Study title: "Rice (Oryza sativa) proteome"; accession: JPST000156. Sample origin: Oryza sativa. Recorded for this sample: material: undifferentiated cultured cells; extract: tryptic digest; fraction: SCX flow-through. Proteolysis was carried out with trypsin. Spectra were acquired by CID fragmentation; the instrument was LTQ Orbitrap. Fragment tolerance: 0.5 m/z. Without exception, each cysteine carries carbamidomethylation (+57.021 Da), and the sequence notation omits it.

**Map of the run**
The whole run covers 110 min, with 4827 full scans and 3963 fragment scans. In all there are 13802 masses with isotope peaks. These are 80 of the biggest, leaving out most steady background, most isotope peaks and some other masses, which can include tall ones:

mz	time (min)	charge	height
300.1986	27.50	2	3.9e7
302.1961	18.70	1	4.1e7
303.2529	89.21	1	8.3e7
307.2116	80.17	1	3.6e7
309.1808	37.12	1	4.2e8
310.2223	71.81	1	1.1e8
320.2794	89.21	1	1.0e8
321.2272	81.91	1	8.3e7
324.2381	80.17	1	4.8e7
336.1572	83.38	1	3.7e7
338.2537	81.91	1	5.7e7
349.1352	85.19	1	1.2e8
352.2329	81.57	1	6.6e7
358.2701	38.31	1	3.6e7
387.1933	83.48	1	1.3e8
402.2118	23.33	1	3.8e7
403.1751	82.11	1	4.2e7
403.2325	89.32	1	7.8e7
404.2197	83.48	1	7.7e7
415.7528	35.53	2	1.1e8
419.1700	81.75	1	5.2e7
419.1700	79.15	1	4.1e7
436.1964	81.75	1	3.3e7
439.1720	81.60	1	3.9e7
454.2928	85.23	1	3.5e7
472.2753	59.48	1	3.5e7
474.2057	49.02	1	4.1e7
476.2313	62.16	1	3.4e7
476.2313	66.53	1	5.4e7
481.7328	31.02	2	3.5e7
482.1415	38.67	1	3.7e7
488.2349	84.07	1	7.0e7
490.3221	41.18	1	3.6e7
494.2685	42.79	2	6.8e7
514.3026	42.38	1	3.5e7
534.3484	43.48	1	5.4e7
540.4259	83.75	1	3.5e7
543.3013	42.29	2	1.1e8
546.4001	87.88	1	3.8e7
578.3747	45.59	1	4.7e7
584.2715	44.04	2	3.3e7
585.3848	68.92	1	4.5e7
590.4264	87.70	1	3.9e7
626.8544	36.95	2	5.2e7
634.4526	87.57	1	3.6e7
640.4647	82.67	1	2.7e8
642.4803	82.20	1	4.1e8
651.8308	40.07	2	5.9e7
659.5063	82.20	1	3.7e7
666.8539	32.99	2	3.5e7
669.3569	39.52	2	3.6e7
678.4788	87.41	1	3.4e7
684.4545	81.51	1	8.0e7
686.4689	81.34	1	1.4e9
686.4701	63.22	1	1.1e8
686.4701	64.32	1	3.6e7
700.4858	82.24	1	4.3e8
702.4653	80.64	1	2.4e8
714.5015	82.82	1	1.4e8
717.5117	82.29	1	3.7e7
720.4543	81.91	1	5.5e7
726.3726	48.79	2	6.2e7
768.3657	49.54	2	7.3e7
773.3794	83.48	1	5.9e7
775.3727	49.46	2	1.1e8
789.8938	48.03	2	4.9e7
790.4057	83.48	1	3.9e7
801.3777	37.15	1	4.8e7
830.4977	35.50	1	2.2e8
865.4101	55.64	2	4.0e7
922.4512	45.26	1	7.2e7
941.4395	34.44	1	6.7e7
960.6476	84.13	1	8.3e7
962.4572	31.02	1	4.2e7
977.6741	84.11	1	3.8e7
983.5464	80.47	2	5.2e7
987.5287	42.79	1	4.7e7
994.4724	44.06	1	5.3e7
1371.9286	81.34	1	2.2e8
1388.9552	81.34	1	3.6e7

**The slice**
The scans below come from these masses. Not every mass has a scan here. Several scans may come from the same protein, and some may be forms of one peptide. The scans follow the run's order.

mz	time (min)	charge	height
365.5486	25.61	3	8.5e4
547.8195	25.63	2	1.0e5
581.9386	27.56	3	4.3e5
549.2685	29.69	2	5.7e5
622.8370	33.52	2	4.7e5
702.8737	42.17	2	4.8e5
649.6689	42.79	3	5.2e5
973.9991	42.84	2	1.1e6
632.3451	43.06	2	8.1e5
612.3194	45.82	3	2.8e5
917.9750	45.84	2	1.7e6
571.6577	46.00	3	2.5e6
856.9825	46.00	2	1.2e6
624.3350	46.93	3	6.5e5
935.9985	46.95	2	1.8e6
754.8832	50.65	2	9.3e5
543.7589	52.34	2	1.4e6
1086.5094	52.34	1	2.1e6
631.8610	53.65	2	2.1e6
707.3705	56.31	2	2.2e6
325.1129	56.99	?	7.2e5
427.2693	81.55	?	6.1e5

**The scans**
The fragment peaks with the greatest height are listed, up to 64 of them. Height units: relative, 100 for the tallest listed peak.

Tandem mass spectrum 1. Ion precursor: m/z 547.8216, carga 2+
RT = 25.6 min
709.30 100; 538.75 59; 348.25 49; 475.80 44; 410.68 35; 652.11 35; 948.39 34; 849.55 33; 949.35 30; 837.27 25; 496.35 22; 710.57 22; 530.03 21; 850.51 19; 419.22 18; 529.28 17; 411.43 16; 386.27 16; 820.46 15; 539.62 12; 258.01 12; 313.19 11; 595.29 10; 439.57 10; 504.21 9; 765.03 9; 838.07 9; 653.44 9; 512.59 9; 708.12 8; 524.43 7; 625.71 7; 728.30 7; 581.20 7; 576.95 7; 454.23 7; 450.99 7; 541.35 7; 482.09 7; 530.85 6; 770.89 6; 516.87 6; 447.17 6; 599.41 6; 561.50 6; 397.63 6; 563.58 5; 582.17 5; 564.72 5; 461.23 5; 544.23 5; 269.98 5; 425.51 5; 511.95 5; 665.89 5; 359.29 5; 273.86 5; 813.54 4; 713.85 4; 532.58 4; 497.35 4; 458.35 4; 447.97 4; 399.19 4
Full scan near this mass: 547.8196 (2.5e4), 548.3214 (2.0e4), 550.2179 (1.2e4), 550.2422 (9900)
Annotated peaks:
359.29: y3
496.35: y4
595.29: y5
652.11: y6
709.30: y7
837.27: y8
419.22: y8++
475.80: y9++
504.21: y10++
258.01: b3
386.27: b4
849.55: b9
948.39: b10
482.09: b6-H2O
581.20: b7-H2O
538.75: precursor-H2O++
497.35: y4 isotope
838.07: y8 isotope
850.51: b9 isotope
Call: SGLQGGVHIVK (99%)
Source protein: Succinate--CoA ligase [ADP-forming] subunit beta, mitochondrial (Os02g0621700, Q6K9N6)

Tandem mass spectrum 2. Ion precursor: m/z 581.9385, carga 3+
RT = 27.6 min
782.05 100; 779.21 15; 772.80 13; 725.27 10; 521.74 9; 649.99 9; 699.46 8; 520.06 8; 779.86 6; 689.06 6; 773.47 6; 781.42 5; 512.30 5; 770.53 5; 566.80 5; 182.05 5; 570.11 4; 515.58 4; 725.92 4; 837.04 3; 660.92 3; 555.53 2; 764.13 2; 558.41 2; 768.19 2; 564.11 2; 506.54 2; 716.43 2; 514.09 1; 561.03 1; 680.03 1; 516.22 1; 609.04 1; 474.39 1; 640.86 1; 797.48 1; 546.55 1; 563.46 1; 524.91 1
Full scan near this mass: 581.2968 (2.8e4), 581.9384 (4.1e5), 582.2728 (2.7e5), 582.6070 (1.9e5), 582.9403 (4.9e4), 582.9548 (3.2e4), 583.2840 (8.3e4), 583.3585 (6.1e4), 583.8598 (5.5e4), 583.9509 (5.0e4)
Annotated peaks:
182.05: y1
649.99: y10++
699.46: y11++
520.06: y12+++
837.04: y13++
558.41: y13+++
660.92: b11++
725.27: b12++
782.05: b13++
521.74: b13+++
770.53: y12-H2O++
772.80: b13-H2O++
779.21: y12++ or b7-H2O
Call: ADCVIHTHKEEELY (99%)
Source protein: Ferredoxin-1, chloroplastic (OsJ_18712, B9FJ84)

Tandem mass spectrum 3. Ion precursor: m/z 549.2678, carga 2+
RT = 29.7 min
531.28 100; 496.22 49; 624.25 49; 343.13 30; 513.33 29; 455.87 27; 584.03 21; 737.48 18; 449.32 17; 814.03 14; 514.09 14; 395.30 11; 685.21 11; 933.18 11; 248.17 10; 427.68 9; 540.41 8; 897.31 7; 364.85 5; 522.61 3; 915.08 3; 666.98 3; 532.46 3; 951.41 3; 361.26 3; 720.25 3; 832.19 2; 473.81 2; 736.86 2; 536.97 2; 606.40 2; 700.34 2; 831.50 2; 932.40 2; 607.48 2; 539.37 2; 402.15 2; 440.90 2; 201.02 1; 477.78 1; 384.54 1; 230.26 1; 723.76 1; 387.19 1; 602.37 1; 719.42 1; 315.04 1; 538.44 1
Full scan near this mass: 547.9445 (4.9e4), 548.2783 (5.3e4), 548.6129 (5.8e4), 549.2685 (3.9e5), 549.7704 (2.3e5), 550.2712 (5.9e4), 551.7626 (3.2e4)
Annotated peaks:
248.17: y2
395.30: y3
496.22: y4
624.25: y5
737.48: y6
897.31: y7
449.32: y7++
361.26: b3
720.25: y6-NH3
343.13: b3-H2O
685.21: b6-H2O
832.19: b7-H2O
540.41: precursor-H2O++
Call: EACLQTFTK (99%)
Source protein: Dihydrolipoyl dehydrogenase (Os01g0328700, A0A9K3Y894)

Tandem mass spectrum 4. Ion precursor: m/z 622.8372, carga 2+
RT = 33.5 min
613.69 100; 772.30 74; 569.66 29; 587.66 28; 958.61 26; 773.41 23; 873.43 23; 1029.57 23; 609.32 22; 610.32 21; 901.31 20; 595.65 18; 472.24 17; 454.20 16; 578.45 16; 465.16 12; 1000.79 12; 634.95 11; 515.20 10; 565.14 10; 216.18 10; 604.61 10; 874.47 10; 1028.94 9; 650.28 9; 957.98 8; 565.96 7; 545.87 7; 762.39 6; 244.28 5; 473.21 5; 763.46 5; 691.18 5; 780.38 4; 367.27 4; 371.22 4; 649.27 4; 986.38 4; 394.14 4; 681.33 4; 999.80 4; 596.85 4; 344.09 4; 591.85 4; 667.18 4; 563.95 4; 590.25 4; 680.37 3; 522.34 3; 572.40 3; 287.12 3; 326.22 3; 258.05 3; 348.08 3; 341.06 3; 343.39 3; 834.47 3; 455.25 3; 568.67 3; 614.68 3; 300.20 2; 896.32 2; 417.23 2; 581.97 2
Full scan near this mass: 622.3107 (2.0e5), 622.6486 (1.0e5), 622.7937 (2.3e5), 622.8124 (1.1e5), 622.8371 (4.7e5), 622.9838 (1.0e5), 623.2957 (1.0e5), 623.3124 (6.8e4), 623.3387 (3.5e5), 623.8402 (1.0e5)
Annotated peaks:
394.14: y3
465.16: y4
578.45: y5
901.31: y8
958.61: y9
1029.57: y10
515.20: y10++
216.18: b2
287.12: b3
344.09: b4
780.38: b8
326.22: b4-H2O
649.27: b7-H2O
650.28: b7-NH3
762.39: b8-H2O
834.47: b9-NH3
613.69: precursor-H2O++
Call: NTAGPLIIACSK (99%)
Source protein: Succinate--CoA ligase [ADP-forming] subunit beta, mitochondrial (Os02g0621700, Q6K9N6)

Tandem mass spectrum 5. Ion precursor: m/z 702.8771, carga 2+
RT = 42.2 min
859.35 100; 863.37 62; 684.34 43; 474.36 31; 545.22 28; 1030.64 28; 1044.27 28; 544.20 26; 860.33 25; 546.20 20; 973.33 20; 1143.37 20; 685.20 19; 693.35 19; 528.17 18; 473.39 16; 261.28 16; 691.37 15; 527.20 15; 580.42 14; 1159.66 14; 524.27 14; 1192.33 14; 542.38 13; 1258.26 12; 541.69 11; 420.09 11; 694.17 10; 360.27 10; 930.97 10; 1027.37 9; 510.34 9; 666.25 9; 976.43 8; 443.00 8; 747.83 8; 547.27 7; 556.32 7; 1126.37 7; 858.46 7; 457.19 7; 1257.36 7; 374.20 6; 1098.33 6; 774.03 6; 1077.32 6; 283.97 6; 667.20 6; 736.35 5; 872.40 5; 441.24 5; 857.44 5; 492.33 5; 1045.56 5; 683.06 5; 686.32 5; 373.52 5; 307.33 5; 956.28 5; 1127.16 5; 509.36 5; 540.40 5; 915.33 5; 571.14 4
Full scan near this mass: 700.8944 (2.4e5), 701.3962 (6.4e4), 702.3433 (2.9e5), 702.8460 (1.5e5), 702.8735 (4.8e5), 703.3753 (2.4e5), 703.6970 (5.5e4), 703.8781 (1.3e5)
Annotated peaks:
420.09: y3
863.37: y8
976.43: y9
1077.32: y10
1192.33: y11
542.38: b5
872.40: b9
1098.33: b11
524.27: b5-H2O
571.14: a6
Call: LVDTLGGDTILCK (90%)
Source protein: WPP domain-containing protein (OsJ_09862, B9F642)

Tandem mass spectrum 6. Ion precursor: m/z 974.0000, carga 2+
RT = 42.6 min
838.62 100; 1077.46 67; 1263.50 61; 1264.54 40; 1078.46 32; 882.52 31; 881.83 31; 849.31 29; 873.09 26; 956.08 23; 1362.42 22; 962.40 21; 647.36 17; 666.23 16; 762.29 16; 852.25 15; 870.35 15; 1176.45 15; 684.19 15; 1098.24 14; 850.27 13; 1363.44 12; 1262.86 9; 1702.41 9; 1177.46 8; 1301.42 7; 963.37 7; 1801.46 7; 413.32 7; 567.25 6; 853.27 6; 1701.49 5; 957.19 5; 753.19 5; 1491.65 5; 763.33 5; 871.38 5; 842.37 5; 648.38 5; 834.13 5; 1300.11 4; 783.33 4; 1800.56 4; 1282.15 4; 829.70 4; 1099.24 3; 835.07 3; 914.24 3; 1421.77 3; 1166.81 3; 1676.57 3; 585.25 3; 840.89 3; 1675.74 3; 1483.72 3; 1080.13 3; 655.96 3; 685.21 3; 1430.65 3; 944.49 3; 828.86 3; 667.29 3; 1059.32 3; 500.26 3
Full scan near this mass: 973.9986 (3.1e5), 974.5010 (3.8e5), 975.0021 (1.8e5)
Annotated peaks:
647.36: y7
762.29: y8
849.31: y9
962.40: y10
1077.46: y11
1176.45: y12
1263.50: y13
1362.42: y14
1491.65: y15
1675.74: y17
838.62: y17++
881.83: y18++
585.25: b6
684.19: b7
870.35: b9
944.49: y10-H2O
1059.32: y11-H2O
873.09: y18-H2O++
567.25: b6-H2O
666.23: b7-H2O
753.19: b8-H2O
852.25: b9-H2O
1483.72: b16-H2O
842.37: a9
648.38: y7 isotope
667.29: b7-H2O isotope
685.21: b7 isotope
763.33: y8 isotope
850.27: y9 isotope
871.38: b9 isotope
963.37: y10 isotope
1078.46: y11 isotope
1177.46: y12 isotope
1264.54: y13 isotope
1363.44: y14 isotope
1676.57: y17 isotope
Call: LASPSEVSVDLSDGGSTVVK (99%)
Source protein: Dihydrolipoyl dehydrogenase (Os01g0328700, A0A9K3Y894)

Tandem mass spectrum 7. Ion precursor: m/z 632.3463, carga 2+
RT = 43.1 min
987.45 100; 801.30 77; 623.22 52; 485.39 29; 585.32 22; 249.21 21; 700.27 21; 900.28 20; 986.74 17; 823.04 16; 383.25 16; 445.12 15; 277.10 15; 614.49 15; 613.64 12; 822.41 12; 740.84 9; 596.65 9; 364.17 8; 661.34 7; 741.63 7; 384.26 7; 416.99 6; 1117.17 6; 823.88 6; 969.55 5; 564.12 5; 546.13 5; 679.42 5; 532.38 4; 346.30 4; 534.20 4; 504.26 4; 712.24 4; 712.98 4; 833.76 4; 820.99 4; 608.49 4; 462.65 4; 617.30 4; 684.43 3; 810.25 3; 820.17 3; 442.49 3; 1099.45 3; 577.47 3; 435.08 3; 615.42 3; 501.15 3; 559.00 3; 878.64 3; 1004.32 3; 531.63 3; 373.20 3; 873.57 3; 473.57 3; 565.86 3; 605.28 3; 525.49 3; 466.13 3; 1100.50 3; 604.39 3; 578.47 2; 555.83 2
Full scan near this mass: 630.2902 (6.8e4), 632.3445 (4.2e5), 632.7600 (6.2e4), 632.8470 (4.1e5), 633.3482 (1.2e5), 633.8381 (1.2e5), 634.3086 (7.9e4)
Annotated peaks:
373.20: y3
585.32: y5
700.27: y6
801.30: y7
900.28: y8
987.45: y9
277.10: b2
364.17: b3
564.12: b5
1004.32: b9
485.39: y9-H2O++
445.12: b4-H2O
546.13: b5-H2O
1099.45: b10-H2O
249.21: a2
435.08: a4
623.22: precursor-H2O++
Call: YLSVTDPDLIK (99%)
Source protein: SAM domain-containing protein (OsJ_36277, B9GDE8)

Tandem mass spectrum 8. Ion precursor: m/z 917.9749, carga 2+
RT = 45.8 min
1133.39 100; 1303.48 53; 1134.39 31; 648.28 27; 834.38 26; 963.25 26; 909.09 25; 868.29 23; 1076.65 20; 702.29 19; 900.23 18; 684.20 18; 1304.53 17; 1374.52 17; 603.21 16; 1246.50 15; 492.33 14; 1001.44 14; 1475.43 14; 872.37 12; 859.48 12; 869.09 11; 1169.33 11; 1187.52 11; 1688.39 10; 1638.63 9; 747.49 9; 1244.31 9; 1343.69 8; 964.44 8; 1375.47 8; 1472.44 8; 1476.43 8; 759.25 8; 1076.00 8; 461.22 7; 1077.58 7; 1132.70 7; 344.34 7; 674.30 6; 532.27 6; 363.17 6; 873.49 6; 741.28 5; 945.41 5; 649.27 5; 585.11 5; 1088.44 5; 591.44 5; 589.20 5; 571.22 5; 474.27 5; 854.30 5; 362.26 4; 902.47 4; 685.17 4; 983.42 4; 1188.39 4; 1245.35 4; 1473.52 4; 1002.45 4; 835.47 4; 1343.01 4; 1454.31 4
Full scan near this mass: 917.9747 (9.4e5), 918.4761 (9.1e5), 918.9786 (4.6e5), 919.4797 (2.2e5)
Annotated peaks:
363.17: y3
492.33: y4
648.28: y6
747.49: y7
834.38: y8
963.25: y9
1076.65: y10
1133.39: y11
1246.50: y12
1303.48: y13
1374.52: y14
1475.43: y15
1638.63: y16
868.29: y17++
461.22: b4
532.27: b5
589.20: b6
702.29: b7
759.25: b8
872.37: b9
1001.44: b10
1088.44: b11
1187.52: b12
1244.31: b13
1343.69: b14
945.41: y9-H2O
859.48: y17-H2O++
571.22: b6-H2O
684.20: b7-H2O
741.28: b8-H2O
854.30: b9-H2O
983.42: b10-H2O
1169.33: b12-H2O
674.30: a7
909.09: precursor-H2O++
649.27: y6 isotope
685.17: b7-H2O isotope
835.47: y8 isotope
873.49: b9 isotope
964.44: y9 isotope
1002.45: b10 isotope
1077.58: y10 isotope
1134.39: y11 isotope
1188.39: b12 isotope
1245.35: b13 isotope
1304.53: y13 isotope
1375.47: y14 isotope
1476.43: y15 isotope
Call: VPYTAGIGLESVGVETDK (99%)
Source protein: Dihydrolipoyl dehydrogenase (Os01g0328700, A0A9K3Y894)

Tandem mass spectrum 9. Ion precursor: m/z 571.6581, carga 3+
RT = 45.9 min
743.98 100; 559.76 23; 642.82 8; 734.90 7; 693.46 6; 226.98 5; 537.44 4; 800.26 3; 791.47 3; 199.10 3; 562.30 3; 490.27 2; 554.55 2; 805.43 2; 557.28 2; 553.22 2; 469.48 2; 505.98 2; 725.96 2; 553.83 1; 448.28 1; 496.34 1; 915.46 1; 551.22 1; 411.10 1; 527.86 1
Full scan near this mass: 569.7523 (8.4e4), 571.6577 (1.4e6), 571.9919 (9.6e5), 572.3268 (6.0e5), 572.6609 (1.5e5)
Annotated peaks:
642.82: y12++
693.46: y13++
743.98: y14++
226.98: b2
734.90: y14-H2O++
791.47: y15-H2O++
562.30: b10-H2O++
199.10: a2
Call: LITTFTVHDLGTPGLK (90%)
Source protein: Mitochondrial outer membrane protein porin 2 (VDAC2, Q6L5I5)

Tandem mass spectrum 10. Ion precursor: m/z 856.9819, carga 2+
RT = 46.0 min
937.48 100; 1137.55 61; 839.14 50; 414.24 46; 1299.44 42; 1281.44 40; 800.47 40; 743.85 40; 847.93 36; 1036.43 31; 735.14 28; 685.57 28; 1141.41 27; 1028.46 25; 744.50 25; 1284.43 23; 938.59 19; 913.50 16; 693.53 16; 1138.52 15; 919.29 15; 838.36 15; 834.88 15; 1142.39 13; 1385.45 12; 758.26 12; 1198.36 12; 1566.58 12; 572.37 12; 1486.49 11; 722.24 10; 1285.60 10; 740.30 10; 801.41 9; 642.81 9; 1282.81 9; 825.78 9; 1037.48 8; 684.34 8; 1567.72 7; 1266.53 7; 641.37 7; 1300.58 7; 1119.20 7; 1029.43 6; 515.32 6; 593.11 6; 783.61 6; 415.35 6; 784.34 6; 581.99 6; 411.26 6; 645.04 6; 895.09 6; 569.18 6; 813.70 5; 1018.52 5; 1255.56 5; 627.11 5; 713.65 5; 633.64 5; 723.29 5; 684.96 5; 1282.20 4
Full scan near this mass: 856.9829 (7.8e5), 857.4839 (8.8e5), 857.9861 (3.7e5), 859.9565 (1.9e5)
The same neutral mass as scan 9, at another charge and at about the same time. The peaks in common include that scan's y12++, y13++ and y14++.
Annotated peaks:
414.24: y4
515.32: y5
572.37: y6
685.57: y7
800.47: y8
937.48: y9
1036.43: y10
1137.55: y11
569.18: y11++
1284.43: y12
642.81: y12++
1385.45: y13
693.53: y13++
1486.49: y14
743.85: y14++
913.50: b8
1028.46: b9
1141.41: b10
1198.36: b11
1299.44: b12
1566.58: b15
1018.52: y10-H2O
1266.53: y12-H2O
684.34: y13-H2O++
411.26: b4-H2O
758.26: b7-H2O
847.93: precursor-H2O++
415.35: y4 isotope
801.41: y8 isotope
938.59: y9 isotope
1029.43: b9 isotope
1037.48: y10 isotope
1138.52: y11 isotope
1142.39: b10 isotope
1285.60: y12 isotope
1300.58: b12 isotope
1567.72: b15 isotope
Call: LITTFTVHDLGTPGLK (99%)
Source protein: Mitochondrial outer membrane protein porin 2 (VDAC2, Q6L5I5)

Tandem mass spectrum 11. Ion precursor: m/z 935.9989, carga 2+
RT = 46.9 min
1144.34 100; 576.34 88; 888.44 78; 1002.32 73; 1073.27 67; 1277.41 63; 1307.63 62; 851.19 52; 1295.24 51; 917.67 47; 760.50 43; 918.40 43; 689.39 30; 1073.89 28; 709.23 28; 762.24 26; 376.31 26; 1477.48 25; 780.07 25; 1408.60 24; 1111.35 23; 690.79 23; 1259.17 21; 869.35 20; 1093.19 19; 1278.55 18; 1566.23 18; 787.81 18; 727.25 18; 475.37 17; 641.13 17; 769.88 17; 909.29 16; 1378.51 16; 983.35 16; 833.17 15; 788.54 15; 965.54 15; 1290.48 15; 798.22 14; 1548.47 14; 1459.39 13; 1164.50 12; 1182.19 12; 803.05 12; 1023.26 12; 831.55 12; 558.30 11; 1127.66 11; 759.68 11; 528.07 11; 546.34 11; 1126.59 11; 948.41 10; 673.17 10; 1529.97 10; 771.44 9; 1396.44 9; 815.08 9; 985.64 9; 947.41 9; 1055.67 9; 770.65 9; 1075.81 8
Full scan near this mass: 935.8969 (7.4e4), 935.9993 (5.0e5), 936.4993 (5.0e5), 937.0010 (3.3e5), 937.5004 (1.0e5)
Annotated peaks:
376.31: y4
475.37: y5
576.34: y6
689.39: y7
760.50: y8
831.55: y9
888.44: y10
1002.32: y11
1073.27: y12
1144.34: y13
1307.63: y14
1408.60: y15
727.25: b6
798.22: b7
869.35: b8
983.35: b9
1111.35: b11
1396.44: b14
558.30: y6-H2O
1126.59: y13-H2O
546.34: b5-H2O
709.23: b6-H2O
851.19: b8-H2O
965.54: b9-H2O
1164.50: b12-H2O
1378.51: b14-H2O
Call: FTLTTYAANGAAITVAGTK (99%)
Source protein: Mitochondrial outer membrane protein porin 2 (VDAC2, Q6L5I5)

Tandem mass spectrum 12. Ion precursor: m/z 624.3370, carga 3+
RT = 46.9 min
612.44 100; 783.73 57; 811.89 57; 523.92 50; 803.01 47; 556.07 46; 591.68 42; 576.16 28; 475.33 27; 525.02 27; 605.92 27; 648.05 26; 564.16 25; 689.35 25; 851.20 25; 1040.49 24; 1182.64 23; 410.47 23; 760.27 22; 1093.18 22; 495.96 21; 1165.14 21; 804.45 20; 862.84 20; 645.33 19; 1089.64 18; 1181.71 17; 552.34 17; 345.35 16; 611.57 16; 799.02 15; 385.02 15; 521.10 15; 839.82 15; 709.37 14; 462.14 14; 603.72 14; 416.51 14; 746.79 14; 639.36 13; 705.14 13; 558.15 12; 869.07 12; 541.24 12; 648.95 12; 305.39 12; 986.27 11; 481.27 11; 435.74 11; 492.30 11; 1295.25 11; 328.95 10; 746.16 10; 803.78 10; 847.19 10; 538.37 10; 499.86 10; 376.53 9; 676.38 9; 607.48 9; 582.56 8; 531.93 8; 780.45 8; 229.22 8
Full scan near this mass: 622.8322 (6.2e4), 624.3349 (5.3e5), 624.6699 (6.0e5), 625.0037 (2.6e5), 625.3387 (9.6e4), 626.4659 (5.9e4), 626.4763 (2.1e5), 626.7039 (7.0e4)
The same neutral mass as scan 11, in a different charge state and at about the same time. The peaks in common include scan 11's y5, y6, y7 and y8.
Annotated peaks:
475.33: y5
576.16: y6
689.35: y7
345.35: y7++
760.27: y8
416.51: y9++
705.14: y15++
811.89: y17++
564.16: b5
492.30: b9++
1040.49: b10
556.07: b11++
1182.64: b12
591.68: b12++
783.73: b16++
709.37: b6-H2O
639.36: b13-H2O++
862.84: b18++ or y18++
Call: FTLTTYAANGAAITVAGTK (99%)
Source protein: Mitochondrial outer membrane protein porin 2 (VDAC2, Q6L5I5)

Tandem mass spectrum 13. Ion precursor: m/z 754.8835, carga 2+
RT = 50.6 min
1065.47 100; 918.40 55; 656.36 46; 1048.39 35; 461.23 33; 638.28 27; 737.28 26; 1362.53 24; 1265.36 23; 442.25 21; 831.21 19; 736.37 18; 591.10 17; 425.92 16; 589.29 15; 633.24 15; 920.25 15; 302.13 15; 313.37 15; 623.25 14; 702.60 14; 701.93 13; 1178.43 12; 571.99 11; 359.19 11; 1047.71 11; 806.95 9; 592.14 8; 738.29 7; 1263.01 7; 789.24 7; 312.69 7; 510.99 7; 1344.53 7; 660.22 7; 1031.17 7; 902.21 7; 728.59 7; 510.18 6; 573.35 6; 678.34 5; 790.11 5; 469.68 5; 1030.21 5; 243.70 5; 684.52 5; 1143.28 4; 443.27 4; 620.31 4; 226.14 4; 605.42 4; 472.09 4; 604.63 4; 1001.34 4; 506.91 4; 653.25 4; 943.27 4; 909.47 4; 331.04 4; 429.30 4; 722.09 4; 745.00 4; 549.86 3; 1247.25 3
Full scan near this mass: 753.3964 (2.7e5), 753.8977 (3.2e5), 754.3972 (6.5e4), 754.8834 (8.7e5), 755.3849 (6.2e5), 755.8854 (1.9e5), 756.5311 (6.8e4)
Annotated peaks:
461.23: y4
589.29: y5
831.21: y7
918.40: y8
1065.47: y9
1178.43: y10
1265.36: y11
633.24: y11++
331.04: b3
591.10: b5
678.34: b6
920.25: b8
1048.39: b9
1362.53: b12
226.14: b2-H2O
425.92: b4-H2O
660.22: b6-H2O
789.24: b7-H2O
902.21: b8-H2O
1344.53: b12-H2O
592.14: b5 isotope
Call: NESIFSEIQSQVK (98%)
Source protein: Mitochondrial outer membrane protein porin 2 (VDAC2, Q6L5I5)

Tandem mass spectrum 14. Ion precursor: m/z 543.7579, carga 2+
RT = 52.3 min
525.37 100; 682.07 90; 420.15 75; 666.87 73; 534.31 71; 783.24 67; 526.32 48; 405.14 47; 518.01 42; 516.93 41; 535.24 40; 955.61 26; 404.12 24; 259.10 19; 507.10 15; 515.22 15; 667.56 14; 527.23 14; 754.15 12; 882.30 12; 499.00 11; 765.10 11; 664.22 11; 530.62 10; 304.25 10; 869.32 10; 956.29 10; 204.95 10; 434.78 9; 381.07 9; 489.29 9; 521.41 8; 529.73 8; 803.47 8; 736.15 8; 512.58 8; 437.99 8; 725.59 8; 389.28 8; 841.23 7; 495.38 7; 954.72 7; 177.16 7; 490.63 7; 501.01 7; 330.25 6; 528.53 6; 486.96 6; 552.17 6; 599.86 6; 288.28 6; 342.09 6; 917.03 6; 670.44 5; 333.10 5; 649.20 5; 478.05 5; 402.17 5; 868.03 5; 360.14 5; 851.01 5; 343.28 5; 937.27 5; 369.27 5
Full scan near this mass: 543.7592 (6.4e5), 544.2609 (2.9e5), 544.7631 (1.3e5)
Annotated peaks:
333.10: y3
420.15: y4
682.07: y6
783.24: y7
882.30: y8
204.95: b2
304.25: b3
405.14: b4
552.17: b5
754.15: b7
841.23: b8
402.17: y4-H2O
664.22: y6-H2O
649.20: b6-H2O
736.15: b7-H2O
937.27: b9-H2O
177.16: a2
Call: GFVTFDSSNL (99%)
Source protein: Cinnamyl alcohol dehydrogenase (Os01g0528800, A2ZTY4)

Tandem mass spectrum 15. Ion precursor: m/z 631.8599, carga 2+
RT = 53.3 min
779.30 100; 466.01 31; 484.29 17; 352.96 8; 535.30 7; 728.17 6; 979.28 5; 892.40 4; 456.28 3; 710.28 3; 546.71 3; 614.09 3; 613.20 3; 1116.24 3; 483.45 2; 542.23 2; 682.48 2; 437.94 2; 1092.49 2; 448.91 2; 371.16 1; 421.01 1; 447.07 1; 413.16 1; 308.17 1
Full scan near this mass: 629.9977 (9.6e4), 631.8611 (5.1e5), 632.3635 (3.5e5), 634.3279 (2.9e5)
Annotated peaks:
535.30: y4
682.48: y5
779.30: y6
892.40: y7
979.28: y8
546.71: y9++
371.16: b4
484.29: b5
728.17: b7
352.96: b4-H2O
466.01: b5-H2O
710.28: b7-H2O
456.28: a5
Call: GILSIPFPYQK (99%)
Source protein: Mitochondrial outer membrane protein porin 2 (VDAC2, Q6L5I5)

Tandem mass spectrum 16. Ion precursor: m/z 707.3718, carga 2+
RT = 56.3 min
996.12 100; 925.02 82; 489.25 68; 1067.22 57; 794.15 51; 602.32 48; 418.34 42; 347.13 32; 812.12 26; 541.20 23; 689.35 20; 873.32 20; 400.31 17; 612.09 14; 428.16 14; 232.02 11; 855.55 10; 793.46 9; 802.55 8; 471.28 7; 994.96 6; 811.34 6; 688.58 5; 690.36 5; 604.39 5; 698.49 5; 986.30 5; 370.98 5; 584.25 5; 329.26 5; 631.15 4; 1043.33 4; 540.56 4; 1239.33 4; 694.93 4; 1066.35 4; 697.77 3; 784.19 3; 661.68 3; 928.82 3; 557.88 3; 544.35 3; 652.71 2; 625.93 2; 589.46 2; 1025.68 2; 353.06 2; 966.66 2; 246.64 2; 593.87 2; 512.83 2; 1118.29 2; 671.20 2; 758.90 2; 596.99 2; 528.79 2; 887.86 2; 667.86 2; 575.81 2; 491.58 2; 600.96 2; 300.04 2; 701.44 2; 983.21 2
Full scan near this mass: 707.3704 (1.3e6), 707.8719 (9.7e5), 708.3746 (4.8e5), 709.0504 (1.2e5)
Annotated peaks:
232.02: y2
347.13: y3
418.34: y4
489.25: y5
602.32: y6
802.55: y8
873.32: y9
557.88: y12++
300.04: b3
370.98: b4
428.16: b5
541.20: b6
612.09: b7
812.12: b9
1067.22: b12
471.28: y5-H2O
855.55: y9-H2O
353.06: b4-H2O
400.31: a5 or y4-H2O
Call: [+42.0106]-ADAAGIATVLAADGR (99%)
Source protein: Probable nucleoredoxin 1-1 (Os03g0405500, Q7Y0E8)

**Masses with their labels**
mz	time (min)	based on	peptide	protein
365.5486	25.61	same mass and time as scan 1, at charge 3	SGLQGGVHIVK	Os02g0621700
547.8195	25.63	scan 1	SGLQGGVHIVK	Os02g0621700
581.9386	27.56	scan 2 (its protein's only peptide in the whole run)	ADCVIHTHKEEELY	Ferredoxin-1, chloroplastic (B9FJ84) (rests on one peptide)
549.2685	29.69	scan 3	EACLQTFTK	Dihydrolipoyl dehydrogenase (A0A9K3Y894)
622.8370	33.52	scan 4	NTAGPLIIACSK	Os02g0621700
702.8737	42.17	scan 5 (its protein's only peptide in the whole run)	LVDTLGGDTILCK	WPP domain-containing protein (B9F642) (rests on one peptide)
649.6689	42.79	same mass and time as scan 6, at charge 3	LASPSEVSVDLSDGGSTVVK	Dihydrolipoyl dehydrogenase (A0A9K3Y894)
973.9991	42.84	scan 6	LASPSEVSVDLSDGGSTVVK	Dihydrolipoyl dehydrogenase (A0A9K3Y894)
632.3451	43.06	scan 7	YLSVTDPDLIK	SAM domain-containing protein (B9GDE8)
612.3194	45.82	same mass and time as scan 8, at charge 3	VPYTAGIGLESVGVETDK	Dihydrolipoyl dehydrogenase (A0A9K3Y894)
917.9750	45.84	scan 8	VPYTAGIGLESVGVETDK	Dihydrolipoyl dehydrogenase (A0A9K3Y894)
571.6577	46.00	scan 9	LITTFTVHDLGTPGLK	VDAC2
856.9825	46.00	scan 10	LITTFTVHDLGTPGLK	VDAC2
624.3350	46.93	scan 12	FTLTTYAANGAAITVAGTK	VDAC2
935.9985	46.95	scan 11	FTLTTYAANGAAITVAGTK	VDAC2
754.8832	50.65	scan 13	NESIFSEIQSQVK	VDAC2
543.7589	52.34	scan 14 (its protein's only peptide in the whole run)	GFVTFDSSNL	Cinnamyl alcohol dehydrogenase (A2ZTY4) (rests on one peptide)
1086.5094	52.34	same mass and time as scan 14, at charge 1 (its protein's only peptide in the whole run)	GFVTFDSSNL	Cinnamyl alcohol dehydrogenase (A2ZTY4) (rests on one peptide)
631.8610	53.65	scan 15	GILSIPFPYQK	VDAC2
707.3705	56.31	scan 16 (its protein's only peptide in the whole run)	[+42.0106]-ADAAGIATVLAADGR	Os03g0405500 (rests on one peptide)
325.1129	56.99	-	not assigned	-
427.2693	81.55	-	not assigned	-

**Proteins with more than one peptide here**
- Scans 1 and 4: 2 peptides of Succinate--CoA ligase [ADP-forming] subunit beta, mitochondrial (Os02g0621700, Q6K9N6). These scans cover residues 90-100 and 152-163 of its 422 residues.
- Scans 3, 6 and 8: 3 peptides of Dihydrolipoyl dehydrogenase (Os01g0328700, A0A9K3Y894). These scans cover residues 153-172, 311-328 and 491-499 of its 503 residues.
- Scans 9, 10, 11, 12, 13 and 15: 4 peptides of Mitochondrial outer membrane protein porin 2 (VDAC2, Q6L5I5). These scans cover residues 34-52, 54-66 and 82-108 of its 280 residues.